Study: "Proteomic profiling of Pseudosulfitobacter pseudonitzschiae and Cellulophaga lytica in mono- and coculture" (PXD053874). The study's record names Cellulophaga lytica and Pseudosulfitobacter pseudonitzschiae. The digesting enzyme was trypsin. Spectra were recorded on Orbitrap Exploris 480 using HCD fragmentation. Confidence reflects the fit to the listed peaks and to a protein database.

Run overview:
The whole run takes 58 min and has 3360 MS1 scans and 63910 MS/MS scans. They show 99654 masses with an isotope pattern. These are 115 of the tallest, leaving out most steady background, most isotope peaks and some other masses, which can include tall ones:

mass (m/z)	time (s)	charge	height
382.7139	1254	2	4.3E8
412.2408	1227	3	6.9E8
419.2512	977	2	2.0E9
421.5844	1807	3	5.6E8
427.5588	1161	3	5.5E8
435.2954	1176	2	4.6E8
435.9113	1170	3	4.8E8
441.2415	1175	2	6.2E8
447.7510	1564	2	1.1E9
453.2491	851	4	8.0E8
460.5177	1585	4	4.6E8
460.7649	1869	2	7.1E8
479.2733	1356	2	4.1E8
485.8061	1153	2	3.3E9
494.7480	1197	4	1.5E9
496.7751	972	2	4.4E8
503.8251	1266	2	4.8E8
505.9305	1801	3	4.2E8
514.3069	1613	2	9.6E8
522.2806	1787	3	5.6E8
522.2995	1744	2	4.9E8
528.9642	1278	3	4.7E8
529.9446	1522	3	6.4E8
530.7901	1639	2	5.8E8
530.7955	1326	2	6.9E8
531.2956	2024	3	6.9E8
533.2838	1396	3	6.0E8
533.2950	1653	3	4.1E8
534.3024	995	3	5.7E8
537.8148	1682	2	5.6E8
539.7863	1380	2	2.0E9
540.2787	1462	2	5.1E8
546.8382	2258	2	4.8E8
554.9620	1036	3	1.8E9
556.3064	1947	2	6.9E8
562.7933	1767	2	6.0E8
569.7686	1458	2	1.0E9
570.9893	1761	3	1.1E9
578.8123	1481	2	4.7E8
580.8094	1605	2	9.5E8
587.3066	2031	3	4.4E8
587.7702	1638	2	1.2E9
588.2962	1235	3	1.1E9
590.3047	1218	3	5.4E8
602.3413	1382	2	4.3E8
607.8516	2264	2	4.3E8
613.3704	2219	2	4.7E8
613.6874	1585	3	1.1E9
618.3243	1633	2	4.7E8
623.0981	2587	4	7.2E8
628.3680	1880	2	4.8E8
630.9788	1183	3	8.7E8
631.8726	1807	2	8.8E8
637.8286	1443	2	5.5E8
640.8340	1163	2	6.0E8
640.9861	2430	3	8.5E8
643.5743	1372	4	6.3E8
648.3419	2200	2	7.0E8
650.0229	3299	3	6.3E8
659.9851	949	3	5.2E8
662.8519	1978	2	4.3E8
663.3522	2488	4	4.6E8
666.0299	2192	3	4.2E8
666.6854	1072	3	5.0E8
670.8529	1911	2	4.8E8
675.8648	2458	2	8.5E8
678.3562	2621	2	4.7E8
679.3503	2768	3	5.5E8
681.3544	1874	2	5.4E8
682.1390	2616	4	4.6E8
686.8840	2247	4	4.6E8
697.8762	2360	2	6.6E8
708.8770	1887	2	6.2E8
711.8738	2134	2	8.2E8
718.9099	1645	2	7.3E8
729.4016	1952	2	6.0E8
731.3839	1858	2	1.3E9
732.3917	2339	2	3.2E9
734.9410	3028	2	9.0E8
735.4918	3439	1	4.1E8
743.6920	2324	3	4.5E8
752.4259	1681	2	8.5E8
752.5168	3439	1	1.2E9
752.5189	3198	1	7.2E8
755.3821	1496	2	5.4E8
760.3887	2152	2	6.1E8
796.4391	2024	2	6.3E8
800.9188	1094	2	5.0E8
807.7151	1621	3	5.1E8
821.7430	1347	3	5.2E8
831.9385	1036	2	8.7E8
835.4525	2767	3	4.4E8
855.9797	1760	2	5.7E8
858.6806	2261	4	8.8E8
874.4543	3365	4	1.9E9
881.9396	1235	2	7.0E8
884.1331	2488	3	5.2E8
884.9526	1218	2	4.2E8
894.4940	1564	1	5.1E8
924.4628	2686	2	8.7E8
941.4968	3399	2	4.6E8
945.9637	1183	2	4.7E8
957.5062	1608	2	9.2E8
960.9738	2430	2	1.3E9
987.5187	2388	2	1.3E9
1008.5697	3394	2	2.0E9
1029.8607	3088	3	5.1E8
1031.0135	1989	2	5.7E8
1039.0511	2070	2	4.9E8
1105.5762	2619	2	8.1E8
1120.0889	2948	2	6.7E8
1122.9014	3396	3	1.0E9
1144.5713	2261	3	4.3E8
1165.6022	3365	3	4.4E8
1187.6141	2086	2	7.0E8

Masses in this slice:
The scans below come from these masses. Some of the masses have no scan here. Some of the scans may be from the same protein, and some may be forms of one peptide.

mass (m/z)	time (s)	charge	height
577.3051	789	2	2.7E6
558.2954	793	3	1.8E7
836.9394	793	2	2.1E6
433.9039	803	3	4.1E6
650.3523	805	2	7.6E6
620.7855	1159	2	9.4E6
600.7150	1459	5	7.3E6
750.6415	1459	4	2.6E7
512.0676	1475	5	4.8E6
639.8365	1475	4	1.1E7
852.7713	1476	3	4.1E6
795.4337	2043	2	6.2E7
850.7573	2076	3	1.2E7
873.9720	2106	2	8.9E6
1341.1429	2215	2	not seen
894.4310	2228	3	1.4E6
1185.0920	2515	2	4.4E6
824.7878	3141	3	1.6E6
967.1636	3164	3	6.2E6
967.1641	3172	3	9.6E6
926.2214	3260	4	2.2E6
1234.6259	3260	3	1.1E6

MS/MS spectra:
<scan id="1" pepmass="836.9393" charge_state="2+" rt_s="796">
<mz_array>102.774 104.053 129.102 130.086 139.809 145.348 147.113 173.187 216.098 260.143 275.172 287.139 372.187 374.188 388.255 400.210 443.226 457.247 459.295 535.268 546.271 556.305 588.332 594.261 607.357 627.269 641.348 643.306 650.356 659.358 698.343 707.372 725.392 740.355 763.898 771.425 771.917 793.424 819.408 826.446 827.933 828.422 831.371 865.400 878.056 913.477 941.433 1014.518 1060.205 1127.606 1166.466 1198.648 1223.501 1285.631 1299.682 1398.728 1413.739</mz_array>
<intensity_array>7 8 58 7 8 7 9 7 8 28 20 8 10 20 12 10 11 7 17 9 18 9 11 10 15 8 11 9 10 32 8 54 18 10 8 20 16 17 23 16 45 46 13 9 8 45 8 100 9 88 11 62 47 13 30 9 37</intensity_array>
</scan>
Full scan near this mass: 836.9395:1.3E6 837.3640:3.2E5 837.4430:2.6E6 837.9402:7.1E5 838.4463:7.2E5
Explained peaks:
104.053  immonium M
129.102  y1-H2O
130.086  y1-NH3
147.113  y1
216.098  internal NT
260.143  b2
275.172  y3
287.139  internal NTA
374.188  b3
388.255  y4
457.247  y9++
459.295  y5
546.271  b5
588.332  y6
641.348  b6-H2O
643.306  b12++
650.356  y13++
659.358  b6
707.372  y14++
725.392  y7
763.898  b15++
771.425  y15++
826.446  y8
827.933  prec-H2O++
828.422  prec-NH3++
913.477  y9
1014.518  y10
1127.606  y11
1198.648  y12
1285.631  b12
1299.682  y13
1398.728  b13
1413.739  y14
Best hit: MKNTALTSTHEALGAK
Conf.: secure, 99%
Lower-ranked matches: none
Source protein: Aminomethyltransferase (gcvT, F0RH85)

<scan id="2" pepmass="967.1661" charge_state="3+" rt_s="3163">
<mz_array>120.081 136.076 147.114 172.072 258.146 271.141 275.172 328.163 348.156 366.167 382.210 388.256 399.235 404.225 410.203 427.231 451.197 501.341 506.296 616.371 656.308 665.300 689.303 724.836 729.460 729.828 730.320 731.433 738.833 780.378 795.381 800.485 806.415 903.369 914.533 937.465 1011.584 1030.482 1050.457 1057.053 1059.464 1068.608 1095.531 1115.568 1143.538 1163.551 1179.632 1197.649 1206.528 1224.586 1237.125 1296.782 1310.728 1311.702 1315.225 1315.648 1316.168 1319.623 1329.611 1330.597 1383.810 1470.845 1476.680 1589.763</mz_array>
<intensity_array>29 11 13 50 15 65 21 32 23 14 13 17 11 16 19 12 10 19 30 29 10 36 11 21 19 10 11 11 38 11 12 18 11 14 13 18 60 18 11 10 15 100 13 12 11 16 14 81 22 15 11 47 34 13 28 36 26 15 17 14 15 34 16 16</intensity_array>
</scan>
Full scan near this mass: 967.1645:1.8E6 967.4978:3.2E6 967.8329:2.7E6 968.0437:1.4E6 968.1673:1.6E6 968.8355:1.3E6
Explained peaks:
120.081  immonium F
147.114  y1
172.072  b2
258.146  y2-NH3
271.141  b3
275.172  y2
328.163  b4
388.256  y3
399.235  a5
410.203  b5-NH3
427.231  b5
501.341  y4
506.296  y9++
616.371  y5
665.300  b13++
729.460  y6
729.828  b14-H2O++
730.320  b14-NH3++
738.833  b14++
795.381  b15++
800.485  y7
914.533  y8
1011.584  y9
1068.608  y10
1143.538  b11
1179.632  y11-H2O
1197.649  y11
1237.125  y22++
1310.728  y12
Best hit: NGVGVFDVSHMGEFLIEGPNALDLIQK
Conf.: secure, 99%
Lower-ranked matches: none
Source protein: Aminomethyltransferase (gcvT, F0RH85)
Probable co-eluting peptide: TTYVSSPLELITILQEK, charge 2, m/z 968.04; its peaks: b3 366.167, y6 731.433, y11 1296.782, y12 1383.810, y13 1470.845

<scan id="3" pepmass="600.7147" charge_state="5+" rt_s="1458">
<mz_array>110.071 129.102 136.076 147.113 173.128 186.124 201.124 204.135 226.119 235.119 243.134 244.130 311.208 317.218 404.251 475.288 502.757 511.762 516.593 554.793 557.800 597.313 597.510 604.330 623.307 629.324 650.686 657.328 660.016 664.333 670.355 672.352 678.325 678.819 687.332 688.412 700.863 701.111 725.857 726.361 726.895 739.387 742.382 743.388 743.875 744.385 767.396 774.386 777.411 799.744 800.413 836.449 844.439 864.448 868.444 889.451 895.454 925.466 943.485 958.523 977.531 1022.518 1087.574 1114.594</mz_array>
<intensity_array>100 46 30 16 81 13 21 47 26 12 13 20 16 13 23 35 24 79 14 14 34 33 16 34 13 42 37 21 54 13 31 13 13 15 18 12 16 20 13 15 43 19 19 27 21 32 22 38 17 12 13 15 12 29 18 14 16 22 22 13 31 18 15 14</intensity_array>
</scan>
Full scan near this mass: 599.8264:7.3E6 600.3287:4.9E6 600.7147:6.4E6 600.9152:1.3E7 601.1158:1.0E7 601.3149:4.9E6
Explained peaks:
110.071  immonium H
129.102  y1-H2O
136.076  immonium Y
147.113  y1
173.128  a2
186.124  y2-H2O
201.124  b2
204.135  y2
226.119  internal PAG
235.119  internal HP
244.130  internal DK
317.218  y3
404.251  y4
475.288  y5
502.757  y10-H2O++
511.762  y10++
516.593  y15+++
557.800  b10++
597.313  prec-NH3^5
597.510  prec-NH3^5 isotope
604.330  y6
623.307  internal PHGPHP
629.324  y19+++
657.328  y13++
660.016  b19+++
664.333  b6
670.355  b13++
725.857  y14++
726.361  y14++ isotope
726.895  b14++
767.396  y7
774.386  y15++
777.411  b7
836.449  a8
864.448  b8
868.444  y8
925.466  y9
943.485  y19++
977.531  b9
1022.518  y10
1114.594  b10
Best hit: SIDKGYISLHPAGIPHGPHPGTYEASIGK
Conf.: secure, 99%
Lower-ranked matches: none
Source protein: Homogentisate 12-dioxygenase (Celly_0865, F0RD10)

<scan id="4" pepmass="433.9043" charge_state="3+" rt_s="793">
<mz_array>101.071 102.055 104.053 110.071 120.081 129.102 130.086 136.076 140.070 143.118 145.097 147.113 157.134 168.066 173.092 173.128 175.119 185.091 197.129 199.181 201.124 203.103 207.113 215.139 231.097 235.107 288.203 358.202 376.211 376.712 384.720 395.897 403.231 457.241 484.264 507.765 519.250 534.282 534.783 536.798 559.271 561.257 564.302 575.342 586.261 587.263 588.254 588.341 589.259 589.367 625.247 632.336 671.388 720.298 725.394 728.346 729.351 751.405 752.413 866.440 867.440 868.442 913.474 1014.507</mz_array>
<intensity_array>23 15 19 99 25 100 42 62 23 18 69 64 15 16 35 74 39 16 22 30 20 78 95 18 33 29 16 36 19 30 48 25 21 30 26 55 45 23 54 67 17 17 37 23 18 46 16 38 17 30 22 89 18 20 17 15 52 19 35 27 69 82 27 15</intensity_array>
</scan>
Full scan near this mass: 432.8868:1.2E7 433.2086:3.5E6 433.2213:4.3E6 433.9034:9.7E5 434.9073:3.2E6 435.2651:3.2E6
Relative to scan 1, this peptide measures about 373.17 Da lighter. The peaks in common include scan 1's y1, y6, y7, y9 and y9++. Moved by the same mass: that scan's b5 to 173.092 (b2 here).
Explained peaks:
102.055  immonium E
110.071  immonium H
129.102  y1-H2O
130.086  y1-NH3
145.097  a2
147.113  y1
173.092  b2
201.124  y2-NH3
457.241  y9++
507.765  y10++
564.302  y11++
588.341  y6
725.394  y7
913.474  y9
Best hit: TALTSTHEALGAK
Conf.: secure, 99%
Lower-ranked matches: none
Source protein: Aminomethyltransferase (gcvT, F0RH85)

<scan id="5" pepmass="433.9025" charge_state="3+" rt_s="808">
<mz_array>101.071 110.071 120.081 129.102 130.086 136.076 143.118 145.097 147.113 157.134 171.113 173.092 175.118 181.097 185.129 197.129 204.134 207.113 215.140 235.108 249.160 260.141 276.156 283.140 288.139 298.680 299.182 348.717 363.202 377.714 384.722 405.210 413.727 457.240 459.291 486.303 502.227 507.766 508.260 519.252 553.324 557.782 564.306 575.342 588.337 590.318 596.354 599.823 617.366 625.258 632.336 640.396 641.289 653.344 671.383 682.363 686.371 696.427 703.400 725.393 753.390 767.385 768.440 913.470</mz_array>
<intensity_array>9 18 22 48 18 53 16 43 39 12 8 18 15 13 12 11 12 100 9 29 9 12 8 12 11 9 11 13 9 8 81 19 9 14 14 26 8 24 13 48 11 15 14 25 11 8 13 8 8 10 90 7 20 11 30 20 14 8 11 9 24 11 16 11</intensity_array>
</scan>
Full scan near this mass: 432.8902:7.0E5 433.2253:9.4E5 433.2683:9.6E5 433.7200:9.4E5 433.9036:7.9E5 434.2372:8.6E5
Same precursor as scan 4 and at about the same time. Shared peaks include scan 4's b2, y1, y6, y7, y9, y9++, y10++ and y11++.
Explained peaks:
110.071  immonium H
129.102  y1-H2O
130.086  y1-NH3
145.097  a2
147.113  y1
173.092  b2
363.202  y7++
405.210  y8-NH3++
413.727  y8++
457.240  y9++
459.291  y5
507.766  y10++
564.306  y11++
588.337  y6
599.823  y12++
725.393  y7
913.470  y9
Best hit: TALTSTHEALGAK
Conf.: secure, 99%
Lower-ranked matches: none
Source protein: Aminomethyltransferase (gcvT, F0RH85)

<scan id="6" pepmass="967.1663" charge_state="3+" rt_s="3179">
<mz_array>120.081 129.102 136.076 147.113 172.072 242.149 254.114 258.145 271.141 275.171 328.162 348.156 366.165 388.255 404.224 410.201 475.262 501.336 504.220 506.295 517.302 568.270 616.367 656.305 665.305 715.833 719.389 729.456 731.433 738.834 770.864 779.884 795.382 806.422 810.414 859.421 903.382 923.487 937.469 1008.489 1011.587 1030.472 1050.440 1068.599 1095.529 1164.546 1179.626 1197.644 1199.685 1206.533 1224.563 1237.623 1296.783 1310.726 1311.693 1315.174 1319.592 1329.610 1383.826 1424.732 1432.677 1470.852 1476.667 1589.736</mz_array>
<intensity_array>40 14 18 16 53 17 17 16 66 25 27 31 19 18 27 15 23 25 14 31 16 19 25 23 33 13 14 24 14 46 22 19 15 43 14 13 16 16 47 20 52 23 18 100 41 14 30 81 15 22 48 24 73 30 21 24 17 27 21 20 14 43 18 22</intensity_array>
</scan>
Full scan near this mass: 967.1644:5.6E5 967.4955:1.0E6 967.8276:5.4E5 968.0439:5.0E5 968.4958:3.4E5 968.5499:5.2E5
The same precursor as scan 2 and at about the same time. Shared peaks include scan 2's y4, y5, y6, y9, y9++, y10, y11 and y12.
Explained peaks:
120.081  immonium F
129.102  y1-H2O
147.113  y1
172.072  b2
254.114  b3-NH3
258.145  y2-NH3
271.141  b3
275.171  y2
328.162  b4
388.255  y3
410.201  b5-NH3
501.336  y4
506.295  y9++
616.367  y5
656.305  b13-H2O++
665.305  b13++
729.456  y6
738.834  b14++
795.382  b15++
1011.587  y9
1068.599  y10
1179.626  y11-H2O
1197.644  y11
1310.726  y12
1315.174  y24++
1329.610  b13
1476.667  b14
1589.736  b15
Best hit: NGVGVFDVSHMGEFLIEGPNALDLIQK
Conf.: secure, 99%
Lower-ranked matches: none
Source protein: Aminomethyltransferase (gcvT, F0RH85)
Probable co-eluting peptide: QIAEDKMVDLNAFTVESAMSMIAGTAR, charge 3, m/z 967.14; its peaks: b2 242.149, y4 404.224, y5 475.262, y7 719.389, y8 806.422, y11 1095.529

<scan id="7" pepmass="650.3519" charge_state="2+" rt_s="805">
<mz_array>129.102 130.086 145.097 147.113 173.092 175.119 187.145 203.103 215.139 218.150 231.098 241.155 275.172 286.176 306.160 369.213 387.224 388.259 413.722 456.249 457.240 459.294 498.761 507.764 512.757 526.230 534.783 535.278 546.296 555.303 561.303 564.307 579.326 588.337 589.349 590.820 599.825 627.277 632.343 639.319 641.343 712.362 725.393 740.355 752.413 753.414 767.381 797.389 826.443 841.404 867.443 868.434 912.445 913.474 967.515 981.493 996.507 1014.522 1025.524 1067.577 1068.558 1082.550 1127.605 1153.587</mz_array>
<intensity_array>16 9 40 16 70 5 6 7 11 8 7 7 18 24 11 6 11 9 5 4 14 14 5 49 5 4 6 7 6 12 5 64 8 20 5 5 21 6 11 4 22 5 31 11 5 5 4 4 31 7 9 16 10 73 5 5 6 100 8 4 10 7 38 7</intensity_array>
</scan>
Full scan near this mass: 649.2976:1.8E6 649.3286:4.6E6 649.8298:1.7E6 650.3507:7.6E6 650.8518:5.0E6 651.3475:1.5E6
Same neutral mass as scan 4, at another charge and at about the same time. Recurring here: scan 4's b2, y1, y6, y7, y9, y9++, y10++ and y11++.
Explained peaks:
129.102  y1-H2O
130.086  y1-NH3
145.097  a2
147.113  y1
173.092  b2
187.145  internal LT-CO
215.139  internal LT
218.150  y2
275.172  y3
286.176  b3
369.213  b4-H2O
387.224  b4
388.259  y4
413.722  y8++
456.249  b5-H2O
457.240  y9++
459.294  y5
498.761  y10-H2O++
507.764  y10++
555.303  y11-H2O++
564.307  y11++
588.337  y6
590.820  y12-H2O++
599.825  y12++
641.343  prec-H2O++
712.362  b7
725.393  y7
826.443  y8
841.404  b8
912.445  b9
913.474  y9
996.507  y10-H2O
1014.522  y10
1025.524  b10
1082.550  b11
1127.605  y11
1153.587  b12
Best hit: TALTSTHEALGAK
Conf.: secure, 99%
Lower-ranked matches: none
Source protein: Aminomethyltransferase (gcvT, F0RH85)

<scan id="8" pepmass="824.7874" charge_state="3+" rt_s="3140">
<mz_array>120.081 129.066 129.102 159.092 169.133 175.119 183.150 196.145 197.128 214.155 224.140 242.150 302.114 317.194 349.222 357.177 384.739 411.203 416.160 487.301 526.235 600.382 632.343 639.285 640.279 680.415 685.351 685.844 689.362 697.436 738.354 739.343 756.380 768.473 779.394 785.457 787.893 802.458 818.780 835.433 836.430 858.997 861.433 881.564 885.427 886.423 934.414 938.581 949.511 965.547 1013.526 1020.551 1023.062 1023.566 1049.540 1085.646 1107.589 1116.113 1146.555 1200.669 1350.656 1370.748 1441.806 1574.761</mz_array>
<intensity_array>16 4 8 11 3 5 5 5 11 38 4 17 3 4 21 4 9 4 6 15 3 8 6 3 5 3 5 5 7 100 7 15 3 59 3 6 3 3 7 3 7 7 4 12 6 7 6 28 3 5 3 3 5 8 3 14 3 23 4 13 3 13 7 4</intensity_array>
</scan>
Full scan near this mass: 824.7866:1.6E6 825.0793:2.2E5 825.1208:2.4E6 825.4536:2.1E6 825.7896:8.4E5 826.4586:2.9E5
Explained peaks:
120.081  immonium F
129.066  internal AG
159.092  immonium W
175.119  y1
214.155  a2
224.140  b2-H2O
242.150  b2
302.114  internal WD
317.194  y3
349.222  y7++
357.177  internal AGLD
384.739  y8++
411.203  b3-NH3
416.160  internal WDN
487.301  y5
526.235  b4-NH3
600.382  y6
639.285  b5-H2O
640.279  b5-NH3
680.415  y7-NH3
685.351  b12-H2O++
685.844  b12-NH3++
697.436  y7
738.354  b6-H2O
739.343  b6-NH3
768.473  y8
785.457  y16++
787.893  b14-NH3++
818.780  prec-H2O+++
858.997  y17++
881.564  y9
885.427  b7-H2O
886.423  b7-NH3
938.581  y10
965.547  y19++
1013.526  b8-H2O
1023.062  y20++
1023.566  y20++ isotope
1085.646  y11
1107.589  y21-NH3++
1116.113  y21++
1200.669  y12
1441.806  y15
1574.761  b14-NH3
Best hit: QIWDNVFKAGLDFGIAPIGLAAR
Conf.: secure, 99%
Lower-ranked matches: none
Source protein: Aminomethyltransferase (gcvT, F0RH85)

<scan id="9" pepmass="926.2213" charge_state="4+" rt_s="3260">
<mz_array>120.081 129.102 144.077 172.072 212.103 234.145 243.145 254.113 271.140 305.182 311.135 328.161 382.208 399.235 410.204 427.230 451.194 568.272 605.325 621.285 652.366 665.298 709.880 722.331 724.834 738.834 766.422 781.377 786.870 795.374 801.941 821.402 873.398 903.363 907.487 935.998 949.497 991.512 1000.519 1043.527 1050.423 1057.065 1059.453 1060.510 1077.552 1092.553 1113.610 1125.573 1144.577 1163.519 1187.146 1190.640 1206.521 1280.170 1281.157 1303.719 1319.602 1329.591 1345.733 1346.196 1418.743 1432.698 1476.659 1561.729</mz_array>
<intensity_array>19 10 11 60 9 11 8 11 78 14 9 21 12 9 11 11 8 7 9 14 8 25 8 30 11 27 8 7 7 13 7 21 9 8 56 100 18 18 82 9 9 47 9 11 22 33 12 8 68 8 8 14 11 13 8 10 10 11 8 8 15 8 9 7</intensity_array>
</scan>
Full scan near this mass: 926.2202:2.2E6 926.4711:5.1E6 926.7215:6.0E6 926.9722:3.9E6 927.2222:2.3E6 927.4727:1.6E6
Compared with scan 6, this peptide measures about 802.38 Da heavier. Recurring here: scan 6's b2, b3, b4, b13, b13++, b14, b14++ and b15++. Shifted by that mass: that scan's y1 to 949.497 (y9 here), y2 to 1077.552 (y10 here), y3 to 1190.640 (y11 here), y4 to 1303.719 (y12 here), y5 to 1418.743 (y13 here).
Explained peaks:
120.081  immonium F
129.102  y1-H2O
144.077  a2
172.072  b2
212.103  internal PN
234.145  y2
243.145  a3
254.113  b3-NH3
271.140  b3
305.182  y3
311.135  b4-NH3
328.161  b4
399.235  a5
410.204  b5-NH3
427.230  b5
605.325  y17+++
621.285  y6
652.366  y12++
665.298  b13++
709.880  y13++
722.331  y7
738.834  b14++
766.422  y14++
786.870  b15-NH3++
795.374  b15++
801.941  y15++
821.402  y8
907.487  y17++
935.998  y18++
949.497  y9
991.512  y19-H2O++
1000.519  y19++
1043.527  y29+++
1057.065  y20++
1077.552  y10
1092.553  y30+++
1113.610  y21++
1125.573  y31+++
1144.577  y32+++
1187.146  y22++
1190.640  y11
1280.170  y24++
1303.719  y12
1329.591  b13
1418.743  y13
1476.659  b14
Best hit: NGVGVFDVSHMGEFLIEGPNALDLIQKVTSNDASK
Conf.: secure, 99%
Lower-ranked matches: none
Source protein: Aminomethyltransferase (gcvT, F0RH85)

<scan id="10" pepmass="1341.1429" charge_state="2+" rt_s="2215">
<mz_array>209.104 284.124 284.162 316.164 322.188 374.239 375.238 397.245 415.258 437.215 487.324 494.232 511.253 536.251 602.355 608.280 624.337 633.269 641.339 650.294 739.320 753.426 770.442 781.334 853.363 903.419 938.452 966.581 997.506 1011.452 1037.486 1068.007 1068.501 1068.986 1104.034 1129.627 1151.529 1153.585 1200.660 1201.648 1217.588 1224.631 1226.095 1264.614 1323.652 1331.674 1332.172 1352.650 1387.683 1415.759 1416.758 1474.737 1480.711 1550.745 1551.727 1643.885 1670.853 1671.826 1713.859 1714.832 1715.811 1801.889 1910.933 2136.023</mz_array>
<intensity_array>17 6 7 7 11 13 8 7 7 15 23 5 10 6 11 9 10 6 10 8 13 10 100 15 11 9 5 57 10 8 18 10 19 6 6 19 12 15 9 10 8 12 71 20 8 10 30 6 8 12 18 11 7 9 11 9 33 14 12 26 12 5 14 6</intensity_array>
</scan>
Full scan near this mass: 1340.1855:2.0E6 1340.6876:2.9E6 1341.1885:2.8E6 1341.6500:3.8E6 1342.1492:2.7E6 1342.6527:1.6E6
Explained peaks:
284.162  internal PVS
316.164  internal PFA
375.238  y3
536.251  internal PFAGY
641.339  y5
650.294  internal PFAGYN
997.506  y8
1011.452  b9
1068.501  y19++
1104.034  y20++
1153.585  y10
1217.588  y22-NH3++
1224.631  y11
1226.095  y22++
1387.683  y12
1474.737  y13
1670.853  y15
1801.889  y16
2136.023  y19
Best hit: MVPFAGYNMPVSYAGVNIEHETVR
Conf.: probable, 90%
Lower-ranked matches: none
Source protein: Aminomethyltransferase (gcvT, F0RH85)

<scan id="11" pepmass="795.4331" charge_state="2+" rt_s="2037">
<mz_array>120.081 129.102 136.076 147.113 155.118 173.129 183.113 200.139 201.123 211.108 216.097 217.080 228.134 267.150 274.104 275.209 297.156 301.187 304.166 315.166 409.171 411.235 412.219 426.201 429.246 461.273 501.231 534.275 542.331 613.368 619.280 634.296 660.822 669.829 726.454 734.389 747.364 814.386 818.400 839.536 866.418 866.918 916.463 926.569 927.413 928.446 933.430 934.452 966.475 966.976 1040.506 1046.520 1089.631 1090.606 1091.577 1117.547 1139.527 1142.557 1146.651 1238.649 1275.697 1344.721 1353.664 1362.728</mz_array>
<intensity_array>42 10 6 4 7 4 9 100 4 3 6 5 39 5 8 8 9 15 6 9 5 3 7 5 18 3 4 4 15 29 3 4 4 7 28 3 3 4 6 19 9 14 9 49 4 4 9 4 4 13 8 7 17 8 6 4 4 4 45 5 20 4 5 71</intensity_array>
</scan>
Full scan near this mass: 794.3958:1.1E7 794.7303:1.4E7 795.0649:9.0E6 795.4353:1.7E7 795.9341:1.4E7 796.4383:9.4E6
Explained peaks:
129.102  y1-H2O
136.076  immonium Y
147.113  y1
173.129  internal IS-CO
183.113  internal IS-H2O
200.139  a2
201.123  internal IS
211.108  b2-NH3
217.080  internal SE
228.134  b2
274.104  internal SEG
297.156  b3-H2O
301.187  y3
315.166  b3
411.235  y4-H2O
412.219  y4-NH3
426.201  b4-H2O
429.246  y4
501.231  b5
542.331  y5
613.368  y6
726.454  y7
839.536  y8
926.569  y9
1089.631  y10
1146.651  y11
1275.697  y12
1344.721  y13-H2O
1362.728  y13
Best hit: NISEGYSLLAIQGPK
Conf.: secure, 99%
Lower-ranked matches: none
Source protein: Aminomethyltransferase (gcvT, F0RH85)
Probable co-eluting peptide: YMTDRFLPDKAIDALDEAGSR, charge 3, m/z 795.39; its peaks: y7 747.364, y8 818.400, y9 933.430, y11 1117.547, b9 1139.527

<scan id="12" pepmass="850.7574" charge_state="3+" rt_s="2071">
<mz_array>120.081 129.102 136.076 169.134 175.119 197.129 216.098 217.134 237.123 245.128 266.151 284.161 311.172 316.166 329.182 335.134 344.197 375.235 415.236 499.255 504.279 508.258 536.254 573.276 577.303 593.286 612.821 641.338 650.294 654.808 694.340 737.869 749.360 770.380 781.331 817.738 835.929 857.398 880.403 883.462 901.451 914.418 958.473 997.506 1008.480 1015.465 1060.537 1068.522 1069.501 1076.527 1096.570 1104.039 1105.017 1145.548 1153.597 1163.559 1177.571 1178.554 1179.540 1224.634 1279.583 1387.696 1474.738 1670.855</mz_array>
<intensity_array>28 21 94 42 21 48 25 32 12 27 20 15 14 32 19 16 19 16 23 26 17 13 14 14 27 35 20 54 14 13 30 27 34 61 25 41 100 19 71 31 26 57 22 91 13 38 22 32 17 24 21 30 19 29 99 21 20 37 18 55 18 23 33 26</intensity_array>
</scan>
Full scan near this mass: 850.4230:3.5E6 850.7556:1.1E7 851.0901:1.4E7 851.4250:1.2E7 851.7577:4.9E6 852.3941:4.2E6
Against scan 10, this peptide measures about 131.02 Da lighter. The peaks in common include scan 10's y8, y10, y11, y12, y13, y15, y19++ and y20++.
Explained peaks:
120.081  immonium F
136.076  immonium Y
169.134  a2
175.119  y1
197.129  b2
217.134  internal PF-CO
245.128  internal PF
266.151  internal PVS-H2O
284.161  internal PVS
316.166  internal PFA
335.134  internal GYN
344.197  b3
375.235  y3
415.236  b4
499.255  y8++
504.279  y4
536.254  internal PFAGY
577.303  y10++
612.821  y11++
641.338  y5
650.294  internal PFAGYN
737.869  y13++
749.360  b7
770.380  y6
835.929  y15++
880.403  b8
883.462  y7
901.451  y16++
958.473  y17++
997.506  y8
1068.522  y19++
1076.527  b10
1096.570  y9
1104.039  y20++
1145.548  b11-H2O
1153.597  y10
1163.559  b11
1177.571  y21++
1224.634  y11
1387.696  y12
1474.738  y13
1670.855  y15
Best hit: VPFAGYNMPVSYAGVNIEHETVR
Conf.: secure, 98%
Lower-ranked matches: none
Source protein: Aminomethyltransferase (gcvT, F0RH85)

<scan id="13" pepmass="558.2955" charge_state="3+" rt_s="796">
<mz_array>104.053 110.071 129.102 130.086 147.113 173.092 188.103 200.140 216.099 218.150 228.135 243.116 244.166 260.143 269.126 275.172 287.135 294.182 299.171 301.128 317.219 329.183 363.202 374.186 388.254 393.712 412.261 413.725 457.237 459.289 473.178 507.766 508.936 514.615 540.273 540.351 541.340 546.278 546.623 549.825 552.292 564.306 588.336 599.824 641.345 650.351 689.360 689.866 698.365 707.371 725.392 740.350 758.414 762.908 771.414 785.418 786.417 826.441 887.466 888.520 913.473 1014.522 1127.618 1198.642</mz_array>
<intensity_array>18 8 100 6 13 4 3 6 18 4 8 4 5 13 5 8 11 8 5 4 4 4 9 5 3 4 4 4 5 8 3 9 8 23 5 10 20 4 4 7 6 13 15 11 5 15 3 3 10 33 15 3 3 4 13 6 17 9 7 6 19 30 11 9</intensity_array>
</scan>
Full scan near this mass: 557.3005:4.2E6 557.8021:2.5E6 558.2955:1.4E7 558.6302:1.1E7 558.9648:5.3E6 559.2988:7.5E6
Same neutral mass as scan 1, in a different charge state and at about the same time. The peaks in common include scan 1's y9, y9++, y10, y11, y12, y13++, y14++ and y15++.
Explained peaks:
104.053  immonium M
110.071  immonium H
129.102  y1-H2O
130.086  y1-NH3
147.113  y1
173.092  internal TA
188.103  internal NT-CO
200.140  y2-H2O
216.099  internal NT
218.150  y2
243.116  b2-NH3
260.143  b2
269.126  internal NTA-H2O
275.172  y3
287.135  internal NTA
363.202  y7++
374.186  b3
388.254  y4
413.725  y8++
457.237  y9++
459.289  y5
507.766  y10++
514.615  y15+++
552.292  prec-H2O+++
564.306  y11++
588.336  y6
599.824  y12++
641.345  b6-H2O
650.351  y13++
698.365  y14-H2O++
707.371  y14++
725.392  y7
762.908  y15-NH3++
771.414  y15++
826.441  y8
913.473  y9
1014.522  y10
1127.618  y11
1198.642  y12
Best hit: MKNTALTSTHEALGAK
Conf.: secure, 99%
Lower-ranked matches: none
Source protein: Aminomethyltransferase (gcvT, F0RH85)

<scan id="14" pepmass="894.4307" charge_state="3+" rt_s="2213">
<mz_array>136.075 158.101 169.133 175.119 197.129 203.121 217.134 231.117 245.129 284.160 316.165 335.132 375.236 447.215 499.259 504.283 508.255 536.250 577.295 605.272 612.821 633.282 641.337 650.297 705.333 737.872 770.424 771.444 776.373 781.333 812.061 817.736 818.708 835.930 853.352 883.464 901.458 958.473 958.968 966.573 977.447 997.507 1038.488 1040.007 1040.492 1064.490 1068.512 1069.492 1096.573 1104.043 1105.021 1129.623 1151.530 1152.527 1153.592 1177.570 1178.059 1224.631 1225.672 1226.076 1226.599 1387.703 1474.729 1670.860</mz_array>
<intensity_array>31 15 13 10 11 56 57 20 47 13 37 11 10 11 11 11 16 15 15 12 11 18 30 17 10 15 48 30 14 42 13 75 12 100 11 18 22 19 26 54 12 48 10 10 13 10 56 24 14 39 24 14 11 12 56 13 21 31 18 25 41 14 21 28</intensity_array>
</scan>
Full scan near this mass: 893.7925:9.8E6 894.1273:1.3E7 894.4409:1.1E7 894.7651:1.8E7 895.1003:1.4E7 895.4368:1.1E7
Same neutral mass as scan 10, at another charge and at about the same time. The peaks in common include scan 10's y8, y10, y11, y12, y13, y15, y19++ and y20++.
Explained peaks:
136.075  immonium Y
169.133  internal VP-CO
175.119  y1
197.129  internal VP
203.121  a2
217.134  internal PF-CO
231.117  b2
245.129  internal PF
284.160  internal PVS
316.165  internal PFA
375.236  y3
499.259  y8++
504.283  y4
536.250  internal PFAGY
577.295  y10++
612.821  y11++
641.337  y5
650.297  internal PFAGYN
737.872  y13++
817.736  y22+++
835.930  y15++
883.464  y7
901.458  y16++
958.473  y17++
958.968  y17++ isotope
997.507  y8
1040.007  y18++
1068.512  y19++
1096.573  y9
1104.043  y20++
1153.592  y10
1177.570  y21++
1224.631  y11
1387.703  y12
1474.729  y13
1670.860  y15
Best hit: MVPFAGYNMPVSYAGVNIEHETVR
Conf.: probable, 90%
Lower-ranked matches: none
Source protein: Aminomethyltransferase (gcvT, F0RH85)

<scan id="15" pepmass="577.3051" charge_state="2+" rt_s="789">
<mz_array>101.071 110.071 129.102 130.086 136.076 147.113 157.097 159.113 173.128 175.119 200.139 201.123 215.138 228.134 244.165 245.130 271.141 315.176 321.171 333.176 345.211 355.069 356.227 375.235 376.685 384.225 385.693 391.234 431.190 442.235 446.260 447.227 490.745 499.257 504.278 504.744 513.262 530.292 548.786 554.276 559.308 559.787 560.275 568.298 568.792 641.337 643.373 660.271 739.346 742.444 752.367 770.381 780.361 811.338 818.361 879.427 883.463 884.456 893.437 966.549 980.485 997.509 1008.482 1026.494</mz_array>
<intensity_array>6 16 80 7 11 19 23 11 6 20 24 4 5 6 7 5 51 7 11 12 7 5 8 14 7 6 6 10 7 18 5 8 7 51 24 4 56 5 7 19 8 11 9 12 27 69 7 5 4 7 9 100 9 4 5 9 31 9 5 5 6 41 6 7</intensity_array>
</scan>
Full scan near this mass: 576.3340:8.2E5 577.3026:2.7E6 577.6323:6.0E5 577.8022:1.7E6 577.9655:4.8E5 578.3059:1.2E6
Relative to scan 12, this peptide measures about 1396.65 Da lighter. Recurring here: scan 12's y1, y3, y4, y5, y6, y7, y8 and y8++.
Explained peaks:
110.071  immonium H
129.102  a2
157.097  b2
173.128  internal TV-CO
175.119  y1
200.139  internal NI-CO
201.123  internal TV
228.134  internal NI
271.141  b3
321.171  y5++
356.227  a4
375.235  y3
376.685  y6-H2O++
384.225  b4
385.693  y6++
442.235  y7++
490.745  y8-NH3++
499.257  y8++
504.278  y4
513.262  b5
548.786  y9++
568.298  prec-H2O++
568.792  prec-NH3++
641.337  y5
752.367  y6-H2O
770.381  y6
883.463  y7
980.485  y8-NH3
997.509  y8
Best hit: GVNIEHETVR
Conf.: secure, 99%
Lower-ranked matches: none
Source protein: Aminomethyltransferase (gcvT, F0RH85)

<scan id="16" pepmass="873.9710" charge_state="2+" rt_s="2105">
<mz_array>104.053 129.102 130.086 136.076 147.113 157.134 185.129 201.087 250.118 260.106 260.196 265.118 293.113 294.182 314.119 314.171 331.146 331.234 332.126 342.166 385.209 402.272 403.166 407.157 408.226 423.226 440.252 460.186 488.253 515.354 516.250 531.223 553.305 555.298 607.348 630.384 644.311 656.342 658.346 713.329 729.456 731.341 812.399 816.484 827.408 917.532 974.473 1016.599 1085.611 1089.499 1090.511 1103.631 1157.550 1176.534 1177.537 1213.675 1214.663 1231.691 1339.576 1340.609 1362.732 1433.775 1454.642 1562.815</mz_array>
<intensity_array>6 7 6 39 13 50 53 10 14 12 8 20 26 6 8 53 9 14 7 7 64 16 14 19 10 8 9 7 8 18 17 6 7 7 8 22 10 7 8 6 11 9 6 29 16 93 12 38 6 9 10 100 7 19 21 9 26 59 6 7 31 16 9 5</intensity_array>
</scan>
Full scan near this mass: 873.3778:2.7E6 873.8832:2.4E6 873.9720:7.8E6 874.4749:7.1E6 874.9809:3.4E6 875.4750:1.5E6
Explained peaks:
104.053  immonium M
129.102  y1-H2O
130.086  y1-NH3
147.113  y1
157.134  a2
185.129  b2
201.087  internal EA
260.106  internal MQ
260.196  y2
314.119  internal EAM-H2O
314.171  b3
331.146  internal AMQ
331.234  y3
332.126  internal EAM
385.209  b4
402.272  y4
460.186  internal EAMQ
488.253  a5
515.354  y5
516.250  b5
607.348  y12-H2O++
630.384  y6
644.311  b6
713.329  b7-H2O
729.456  y7
731.341  b7
812.399  b8-H2O
816.484  y8
917.532  y9
1016.599  y10
1103.631  y11
1213.675  y12-H2O
1214.663  y12-NH3
1231.691  y12
1362.732  y13
1433.775  y14
1562.815  y15
Best hit: AIEAMQSVTSVDLAAIK
Conf.: secure, 99%
Lower-ranked matches: none
Source protein: Aminomethyltransferase (gcvT, F0RH85)
Probable co-eluting peptide: YENYSDFGNTFNFK, charge 2, m/z 873.38; its peaks: b2 293.113, y2 294.182, b3 407.157, y3 408.226, y5 656.342, y7 827.408, y8 974.473, y9 1089.499, y10 1176.534

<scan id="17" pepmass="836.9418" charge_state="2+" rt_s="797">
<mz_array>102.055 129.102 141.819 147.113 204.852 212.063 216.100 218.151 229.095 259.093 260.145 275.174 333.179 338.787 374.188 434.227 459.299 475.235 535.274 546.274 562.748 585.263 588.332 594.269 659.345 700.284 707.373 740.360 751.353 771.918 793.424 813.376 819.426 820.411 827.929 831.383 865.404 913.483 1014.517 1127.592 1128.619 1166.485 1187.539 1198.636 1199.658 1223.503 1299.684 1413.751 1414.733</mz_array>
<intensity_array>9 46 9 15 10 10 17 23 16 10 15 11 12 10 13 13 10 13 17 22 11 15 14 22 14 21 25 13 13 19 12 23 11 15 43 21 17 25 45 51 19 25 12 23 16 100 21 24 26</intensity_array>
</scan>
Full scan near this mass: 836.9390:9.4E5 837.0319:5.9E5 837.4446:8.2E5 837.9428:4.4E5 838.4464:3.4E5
Same neutral mass as scan 13, in a different charge state and at about the same time. Shared peaks include that scan's y2, y3, y5, y6, y9, y10, y12 and y14++.
Explained peaks:
102.055  immonium E
129.102  y1-H2O
147.113  y1
216.100  internal NT
218.151  y2
260.145  b2
275.174  y3
374.188  b3
459.299  y5
475.235  b4
546.274  b5
588.332  y6
659.345  b6
707.373  y14++
827.929  prec-H2O++
913.483  y9
1014.517  y10
1127.592  y11
1198.636  y12
1299.684  y13
1413.751  y14
Best hit: MKNTALTSTHEALGAK
Conf.: secure, 99%
Lower-ranked matches: none
Source protein: Aminomethyltransferase (gcvT, F0RH85)

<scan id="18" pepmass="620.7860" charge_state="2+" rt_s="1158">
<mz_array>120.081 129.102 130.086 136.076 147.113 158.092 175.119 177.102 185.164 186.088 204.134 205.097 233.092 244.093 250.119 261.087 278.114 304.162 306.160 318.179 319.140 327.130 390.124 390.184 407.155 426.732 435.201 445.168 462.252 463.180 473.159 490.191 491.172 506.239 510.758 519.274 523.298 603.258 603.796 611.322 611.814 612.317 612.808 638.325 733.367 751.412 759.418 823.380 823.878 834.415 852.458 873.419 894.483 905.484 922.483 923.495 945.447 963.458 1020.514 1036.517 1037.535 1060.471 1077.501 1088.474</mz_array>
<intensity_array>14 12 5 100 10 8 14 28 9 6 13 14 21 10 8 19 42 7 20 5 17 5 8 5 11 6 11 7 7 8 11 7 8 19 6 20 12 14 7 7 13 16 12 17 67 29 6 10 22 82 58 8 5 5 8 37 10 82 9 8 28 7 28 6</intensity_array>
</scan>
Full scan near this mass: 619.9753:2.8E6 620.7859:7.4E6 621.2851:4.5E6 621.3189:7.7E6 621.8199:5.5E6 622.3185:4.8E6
Explained peaks:
136.076  immonium Y
158.092  y1-NH3
175.119  y1
186.088  internal NA
244.093  internal NE
250.119  a2
261.087  b2-NH3
278.114  b2
306.160  y2
407.155  b3
435.201  y3
490.191  b4-H2O
506.239  y4
603.258  y5-NH3
733.367  y6
834.415  y7
945.447  y8-H2O
963.458  y8
1060.471  y9-NH3
1077.501  y9
Best hit: YNETINAEMR
Conf.: secure, 99%
Lower-ranked matches: none
Source protein: Aminomethyltransferase (gcvT, F0RH85)
Probable co-eluting peptide: GFNATIDRYGK, charge 2, m/z 621.32; its peaks: y1 147.113, y2 204.134, b2 205.097, b3 319.140, y4 523.298, y5 638.325, y6 751.412, y7 852.458, y8 923.495, y9 1037.535

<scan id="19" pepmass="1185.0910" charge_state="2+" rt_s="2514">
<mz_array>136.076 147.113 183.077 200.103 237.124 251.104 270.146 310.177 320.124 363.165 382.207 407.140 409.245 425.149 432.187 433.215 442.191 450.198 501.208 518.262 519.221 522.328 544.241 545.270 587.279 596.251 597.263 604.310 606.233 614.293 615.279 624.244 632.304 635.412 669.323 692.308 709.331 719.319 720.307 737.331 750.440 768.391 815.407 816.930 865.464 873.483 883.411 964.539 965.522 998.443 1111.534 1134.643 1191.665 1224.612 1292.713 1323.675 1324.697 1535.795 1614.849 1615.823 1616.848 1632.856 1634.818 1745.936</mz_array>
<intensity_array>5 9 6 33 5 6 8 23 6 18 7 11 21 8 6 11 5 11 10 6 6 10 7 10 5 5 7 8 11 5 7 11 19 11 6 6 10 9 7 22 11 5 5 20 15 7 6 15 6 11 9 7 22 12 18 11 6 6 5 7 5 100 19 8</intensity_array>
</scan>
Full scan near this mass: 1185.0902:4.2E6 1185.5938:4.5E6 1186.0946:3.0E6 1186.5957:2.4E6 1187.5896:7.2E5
Explained peaks:
136.076  immonium Y
147.113  y1
183.077  b2-NH3
200.103  b2
251.104  internal YS
310.177  y2
363.165  b3
407.140  internal YSC[+71.0371]-H2O
409.245  y3
425.149  internal YSC[+71.0371]
432.187  b4-H2O
442.191  internal PNET
450.198  b4
522.328  y4
596.251  a5
606.233  b5-H2O
624.244  b5
635.412  y5
709.331  a6
719.319  b6-H2O
720.307  b6-NH3
737.331  b6
750.440  y6
816.930  y15++
865.464  y7
964.539  y8
1134.643  y10
1191.665  y11
1292.713  y12
1535.795  y14
1614.849  y15-H2O
1615.823  y15-NH3
1632.856  y15
1745.936  y16
Best hit: AQYSC[+71.0371]LPNETGGIVDDLIVYK
Conf.: probable, 90%
Lower-ranked matches: none
Source protein: Aminomethyltransferase (gcvT, F0RH85)

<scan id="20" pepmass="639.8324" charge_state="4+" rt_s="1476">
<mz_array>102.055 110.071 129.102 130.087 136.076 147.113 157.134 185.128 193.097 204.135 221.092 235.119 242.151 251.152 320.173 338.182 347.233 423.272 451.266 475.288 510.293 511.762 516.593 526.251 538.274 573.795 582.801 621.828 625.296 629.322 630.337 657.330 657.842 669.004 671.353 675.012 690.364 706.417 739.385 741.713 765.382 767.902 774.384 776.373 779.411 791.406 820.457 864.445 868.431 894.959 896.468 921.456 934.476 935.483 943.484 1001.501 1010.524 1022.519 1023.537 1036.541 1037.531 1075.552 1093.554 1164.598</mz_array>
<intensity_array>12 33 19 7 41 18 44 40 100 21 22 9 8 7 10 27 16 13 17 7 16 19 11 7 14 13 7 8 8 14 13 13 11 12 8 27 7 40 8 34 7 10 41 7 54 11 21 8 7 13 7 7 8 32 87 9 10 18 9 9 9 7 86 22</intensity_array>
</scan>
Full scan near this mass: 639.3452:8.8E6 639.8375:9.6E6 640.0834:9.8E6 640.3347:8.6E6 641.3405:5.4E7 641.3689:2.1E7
Compared with scan 3, this peptide measures about 443.24 Da lighter. Recurring here: scan 3's y5, y10, y10++, y13++, y15++, y15+++, y19++ and y19+++. Shifted by that mass: scan 3's b6 to 221.092 (b2 here), b10 to 671.353 (b6 here).
Explained peaks:
102.055  immonium E
110.071  immonium H
129.102  y1-H2O
130.087  y1-NH3
136.076  immonium Y
147.113  y1
193.097  a2
204.135  y2
221.092  b2
235.119  internal HP
242.151  internal AGI
251.152  internal LH
320.173  internal SLH-H2O
338.182  internal SLH
451.266  internal ISLH
475.288  y5
511.762  y10++
516.593  y15+++
526.251  internal PHGPH
629.322  y19+++
657.330  y13++
671.353  b6
675.012  y20+++
690.364  b14-H2O++
741.713  y22+++
765.382  y15-H2O++
767.902  b15++
774.384  y15++
779.411  y23+++
894.959  y18++
896.468  b9
934.476  y19-H2O++
943.484  y19++
1022.519  y10
Best hit: GYISLHPAGIPHGPHPGTYEASIGK
Conf.: secure, 99%
Lower-ranked matches: none
Source protein: Homogentisate 12-dioxygenase (Celly_0865, F0RD10)

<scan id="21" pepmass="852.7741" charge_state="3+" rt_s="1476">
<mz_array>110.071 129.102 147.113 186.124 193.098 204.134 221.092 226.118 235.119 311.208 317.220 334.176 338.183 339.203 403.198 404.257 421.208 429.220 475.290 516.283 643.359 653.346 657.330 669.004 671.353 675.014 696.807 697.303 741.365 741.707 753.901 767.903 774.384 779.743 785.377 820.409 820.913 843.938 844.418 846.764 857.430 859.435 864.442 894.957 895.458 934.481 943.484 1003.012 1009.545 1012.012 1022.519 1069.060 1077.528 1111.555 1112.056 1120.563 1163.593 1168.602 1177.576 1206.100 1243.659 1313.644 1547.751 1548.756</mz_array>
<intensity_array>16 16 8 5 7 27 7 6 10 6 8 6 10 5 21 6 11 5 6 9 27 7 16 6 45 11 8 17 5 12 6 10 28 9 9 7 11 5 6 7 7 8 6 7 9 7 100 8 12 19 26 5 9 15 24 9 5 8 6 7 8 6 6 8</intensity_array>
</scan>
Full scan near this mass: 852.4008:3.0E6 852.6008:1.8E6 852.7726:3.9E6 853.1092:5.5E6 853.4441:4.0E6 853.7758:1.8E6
The same neutral mass as scan 20, at another charge and at about the same time. Shared peaks include scan 20's y1, y2, y5, y10, y13++, y15++, y18++ and y19++.
Explained peaks:
110.071  immonium H
129.102  y1-H2O
147.113  y1
186.124  y2-H2O
193.098  a2
204.134  y2
221.092  b2
226.118  internal PAG
235.119  internal HP
317.220  y3
334.176  b3
338.183  internal SLH
339.203  internal PAGI
403.198  b4-H2O
404.257  y4
421.208  b4
475.290  y5
516.283  b5-H2O
643.359  a6
653.346  b6-H2O
657.330  y13++
671.353  b6
767.903  b15++
774.384  y15++
846.764  prec-H2O+++
859.435  y17++
894.957  y18++
895.458  b18++
934.481  y19-H2O++
943.484  y19++
1003.012  y20-H2O++
1009.545  b10
1012.012  y20++
1022.519  y10
1111.555  b22-H2O++
1112.056  y22++
1120.563  b22++
1168.602  y23++
1243.659  b12
1313.644  y13
1547.751  y15
1548.756  y15 isotope
Best hit: GYISLHPAGIPHGPHPGTYEASIGK
Conf.: secure, 99%
Lower-ranked matches: none
Source protein: Homogentisate 12-dioxygenase (Celly_0865, F0RD10)

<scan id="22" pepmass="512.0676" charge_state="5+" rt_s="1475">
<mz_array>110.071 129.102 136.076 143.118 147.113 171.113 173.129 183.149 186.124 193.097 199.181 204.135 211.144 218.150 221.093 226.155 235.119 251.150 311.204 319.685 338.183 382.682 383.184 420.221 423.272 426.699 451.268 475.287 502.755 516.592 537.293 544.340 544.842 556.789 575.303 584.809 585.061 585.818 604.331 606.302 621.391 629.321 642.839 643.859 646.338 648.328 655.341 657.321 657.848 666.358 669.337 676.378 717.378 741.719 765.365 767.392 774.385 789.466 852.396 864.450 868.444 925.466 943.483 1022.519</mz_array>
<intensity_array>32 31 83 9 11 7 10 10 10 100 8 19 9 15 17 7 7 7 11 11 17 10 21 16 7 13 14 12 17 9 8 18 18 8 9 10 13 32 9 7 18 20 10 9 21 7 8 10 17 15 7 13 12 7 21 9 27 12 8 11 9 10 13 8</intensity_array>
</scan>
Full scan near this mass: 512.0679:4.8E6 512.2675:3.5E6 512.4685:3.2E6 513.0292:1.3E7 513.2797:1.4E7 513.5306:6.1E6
Same neutral mass as scan 20, at another charge and at about the same time. Shared peaks include scan 20's y5, y10, y13++, y15++, y15+++, y19++, y19+++ and y22+++.
Explained peaks:
110.071  immonium H
129.102  y1-H2O
136.076  immonium Y
143.118  internal GI-CO
147.113  y1
171.113  internal GI
183.149  internal IP-CO
186.124  y2-H2O
193.097  a2
204.135  y2
211.144  internal IP
221.093  b2
235.119  internal HP
251.150  internal LH
338.183  internal SLH
420.221  b8++
451.268  internal ISLH
475.287  y5
502.755  y10-H2O++
516.592  y15+++
604.331  y6
629.321  y19+++
648.328  y13-H2O++
657.321  y13++
741.719  y22+++
767.392  y7
774.385  y15++
868.444  y8
925.466  y9
943.483  y19++
1022.519  y10
Best hit: GYISLHPAGIPHGPHPGTYEASIGK
Conf.: secure, 99%
Lower-ranked matches: none
Source protein: Homogentisate 12-dioxygenase (Celly_0865, F0RD10)

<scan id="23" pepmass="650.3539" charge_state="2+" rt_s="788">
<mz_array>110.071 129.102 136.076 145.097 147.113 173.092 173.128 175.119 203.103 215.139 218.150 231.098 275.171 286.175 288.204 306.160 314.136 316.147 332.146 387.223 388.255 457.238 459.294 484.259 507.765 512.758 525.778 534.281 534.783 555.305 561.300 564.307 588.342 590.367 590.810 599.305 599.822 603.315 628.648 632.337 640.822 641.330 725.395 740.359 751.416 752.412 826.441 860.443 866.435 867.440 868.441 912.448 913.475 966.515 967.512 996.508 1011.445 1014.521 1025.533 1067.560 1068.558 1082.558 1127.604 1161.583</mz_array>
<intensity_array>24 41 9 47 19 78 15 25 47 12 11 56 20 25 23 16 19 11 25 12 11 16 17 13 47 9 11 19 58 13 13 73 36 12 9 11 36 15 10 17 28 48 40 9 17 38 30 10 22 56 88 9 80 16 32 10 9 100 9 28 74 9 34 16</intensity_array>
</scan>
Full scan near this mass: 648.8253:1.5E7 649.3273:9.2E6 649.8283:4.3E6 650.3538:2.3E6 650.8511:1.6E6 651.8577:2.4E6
Same neutral mass as scan 4, at another charge and at about the same time. Shared peaks include that scan's b2, y1, y7, y9, y9++, y10++ and y11++.
Explained peaks:
110.071  immonium H
129.102  y1-H2O
145.097  a2
147.113  y1
173.092  b2
215.139  internal LT
218.150  y2
275.171  y3
286.175  b3
387.223  b4
388.255  y4
457.238  y9++
459.294  y5
507.765  y10++
555.305  y11-H2O++
564.307  y11++
599.822  y12++
725.395  y7
826.441  y8
912.448  b9
913.475  y9
996.508  y10-H2O
1014.521  y10
1025.533  b10
1127.604  y11
Best hit: TALTSTHEALGAK
Conf.: secure, 99%
Lower-ranked matches: none
Source protein: Aminomethyltransferase (gcvT, F0RH85)

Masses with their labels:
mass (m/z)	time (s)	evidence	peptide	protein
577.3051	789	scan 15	GVNIEHETVR	gcvT
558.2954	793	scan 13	MKNTALTSTHEALGAK	gcvT
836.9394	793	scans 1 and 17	MKNTALTSTHEALGAK	gcvT
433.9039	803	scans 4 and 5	TALTSTHEALGAK	gcvT
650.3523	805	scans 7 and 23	TALTSTHEALGAK	gcvT
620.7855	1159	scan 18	YNETINAEMR	gcvT
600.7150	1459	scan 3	SIDKGYISLHPAGIPHGPHPGTYEASIGK	Homogentisate 12-dioxygenase (F0RD10)
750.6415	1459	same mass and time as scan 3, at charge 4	SIDKGYISLHPAGIPHGPHPGTYEASIGK	Homogentisate 12-dioxygenase (F0RD10)
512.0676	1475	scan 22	GYISLHPAGIPHGPHPGTYEASIGK	Homogentisate 12-dioxygenase (F0RD10)
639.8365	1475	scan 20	GYISLHPAGIPHGPHPGTYEASIGK	Homogentisate 12-dioxygenase (F0RD10)
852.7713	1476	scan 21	GYISLHPAGIPHGPHPGTYEASIGK	Homogentisate 12-dioxygenase (F0RD10)
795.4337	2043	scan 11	NISEGYSLLAIQGPK	gcvT
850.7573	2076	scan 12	VPFAGYNMPVSYAGVNIEHETVR	gcvT
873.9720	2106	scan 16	AIEAMQSVTSVDLAAIK	gcvT
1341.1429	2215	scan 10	MVPFAGYNMPVSYAGVNIEHETVR	gcvT
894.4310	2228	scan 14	MVPFAGYNMPVSYAGVNIEHETVR	gcvT
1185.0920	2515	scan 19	AQYSC[+71.0371]LPNETGGIVDDLIVYK	gcvT
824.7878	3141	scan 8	QIWDNVFKAGLDFGIAPIGLAAR	gcvT
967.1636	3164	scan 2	NGVGVFDVSHMGEFLIEGPNALDLIQK	gcvT
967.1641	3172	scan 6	NGVGVFDVSHMGEFLIEGPNALDLIQK	gcvT
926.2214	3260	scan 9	NGVGVFDVSHMGEFLIEGPNALDLIQKVTSNDASK	gcvT
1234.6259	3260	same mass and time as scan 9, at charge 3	NGVGVFDVSHMGEFLIEGPNALDLIQKVTSNDASK	gcvT

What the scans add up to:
- Scans 1, 2, 4, 5, 6, 7, 8, 9, 10, 11, 12, 13, 14, 15, 16, 17, 18, 19 and 23: 12 peptides of Aminomethyltransferase (gcvT, F0RH85). These scans cover residues 1-75, 81-101, 126-167 and 206-228 of its 361 residues.
- Scans 3, 20, 21 and 22: 2 peptides of Homogentisate 12-dioxygenase (Celly_0865, F0RD10). These scans cover residues 321-349 of its 385 residues.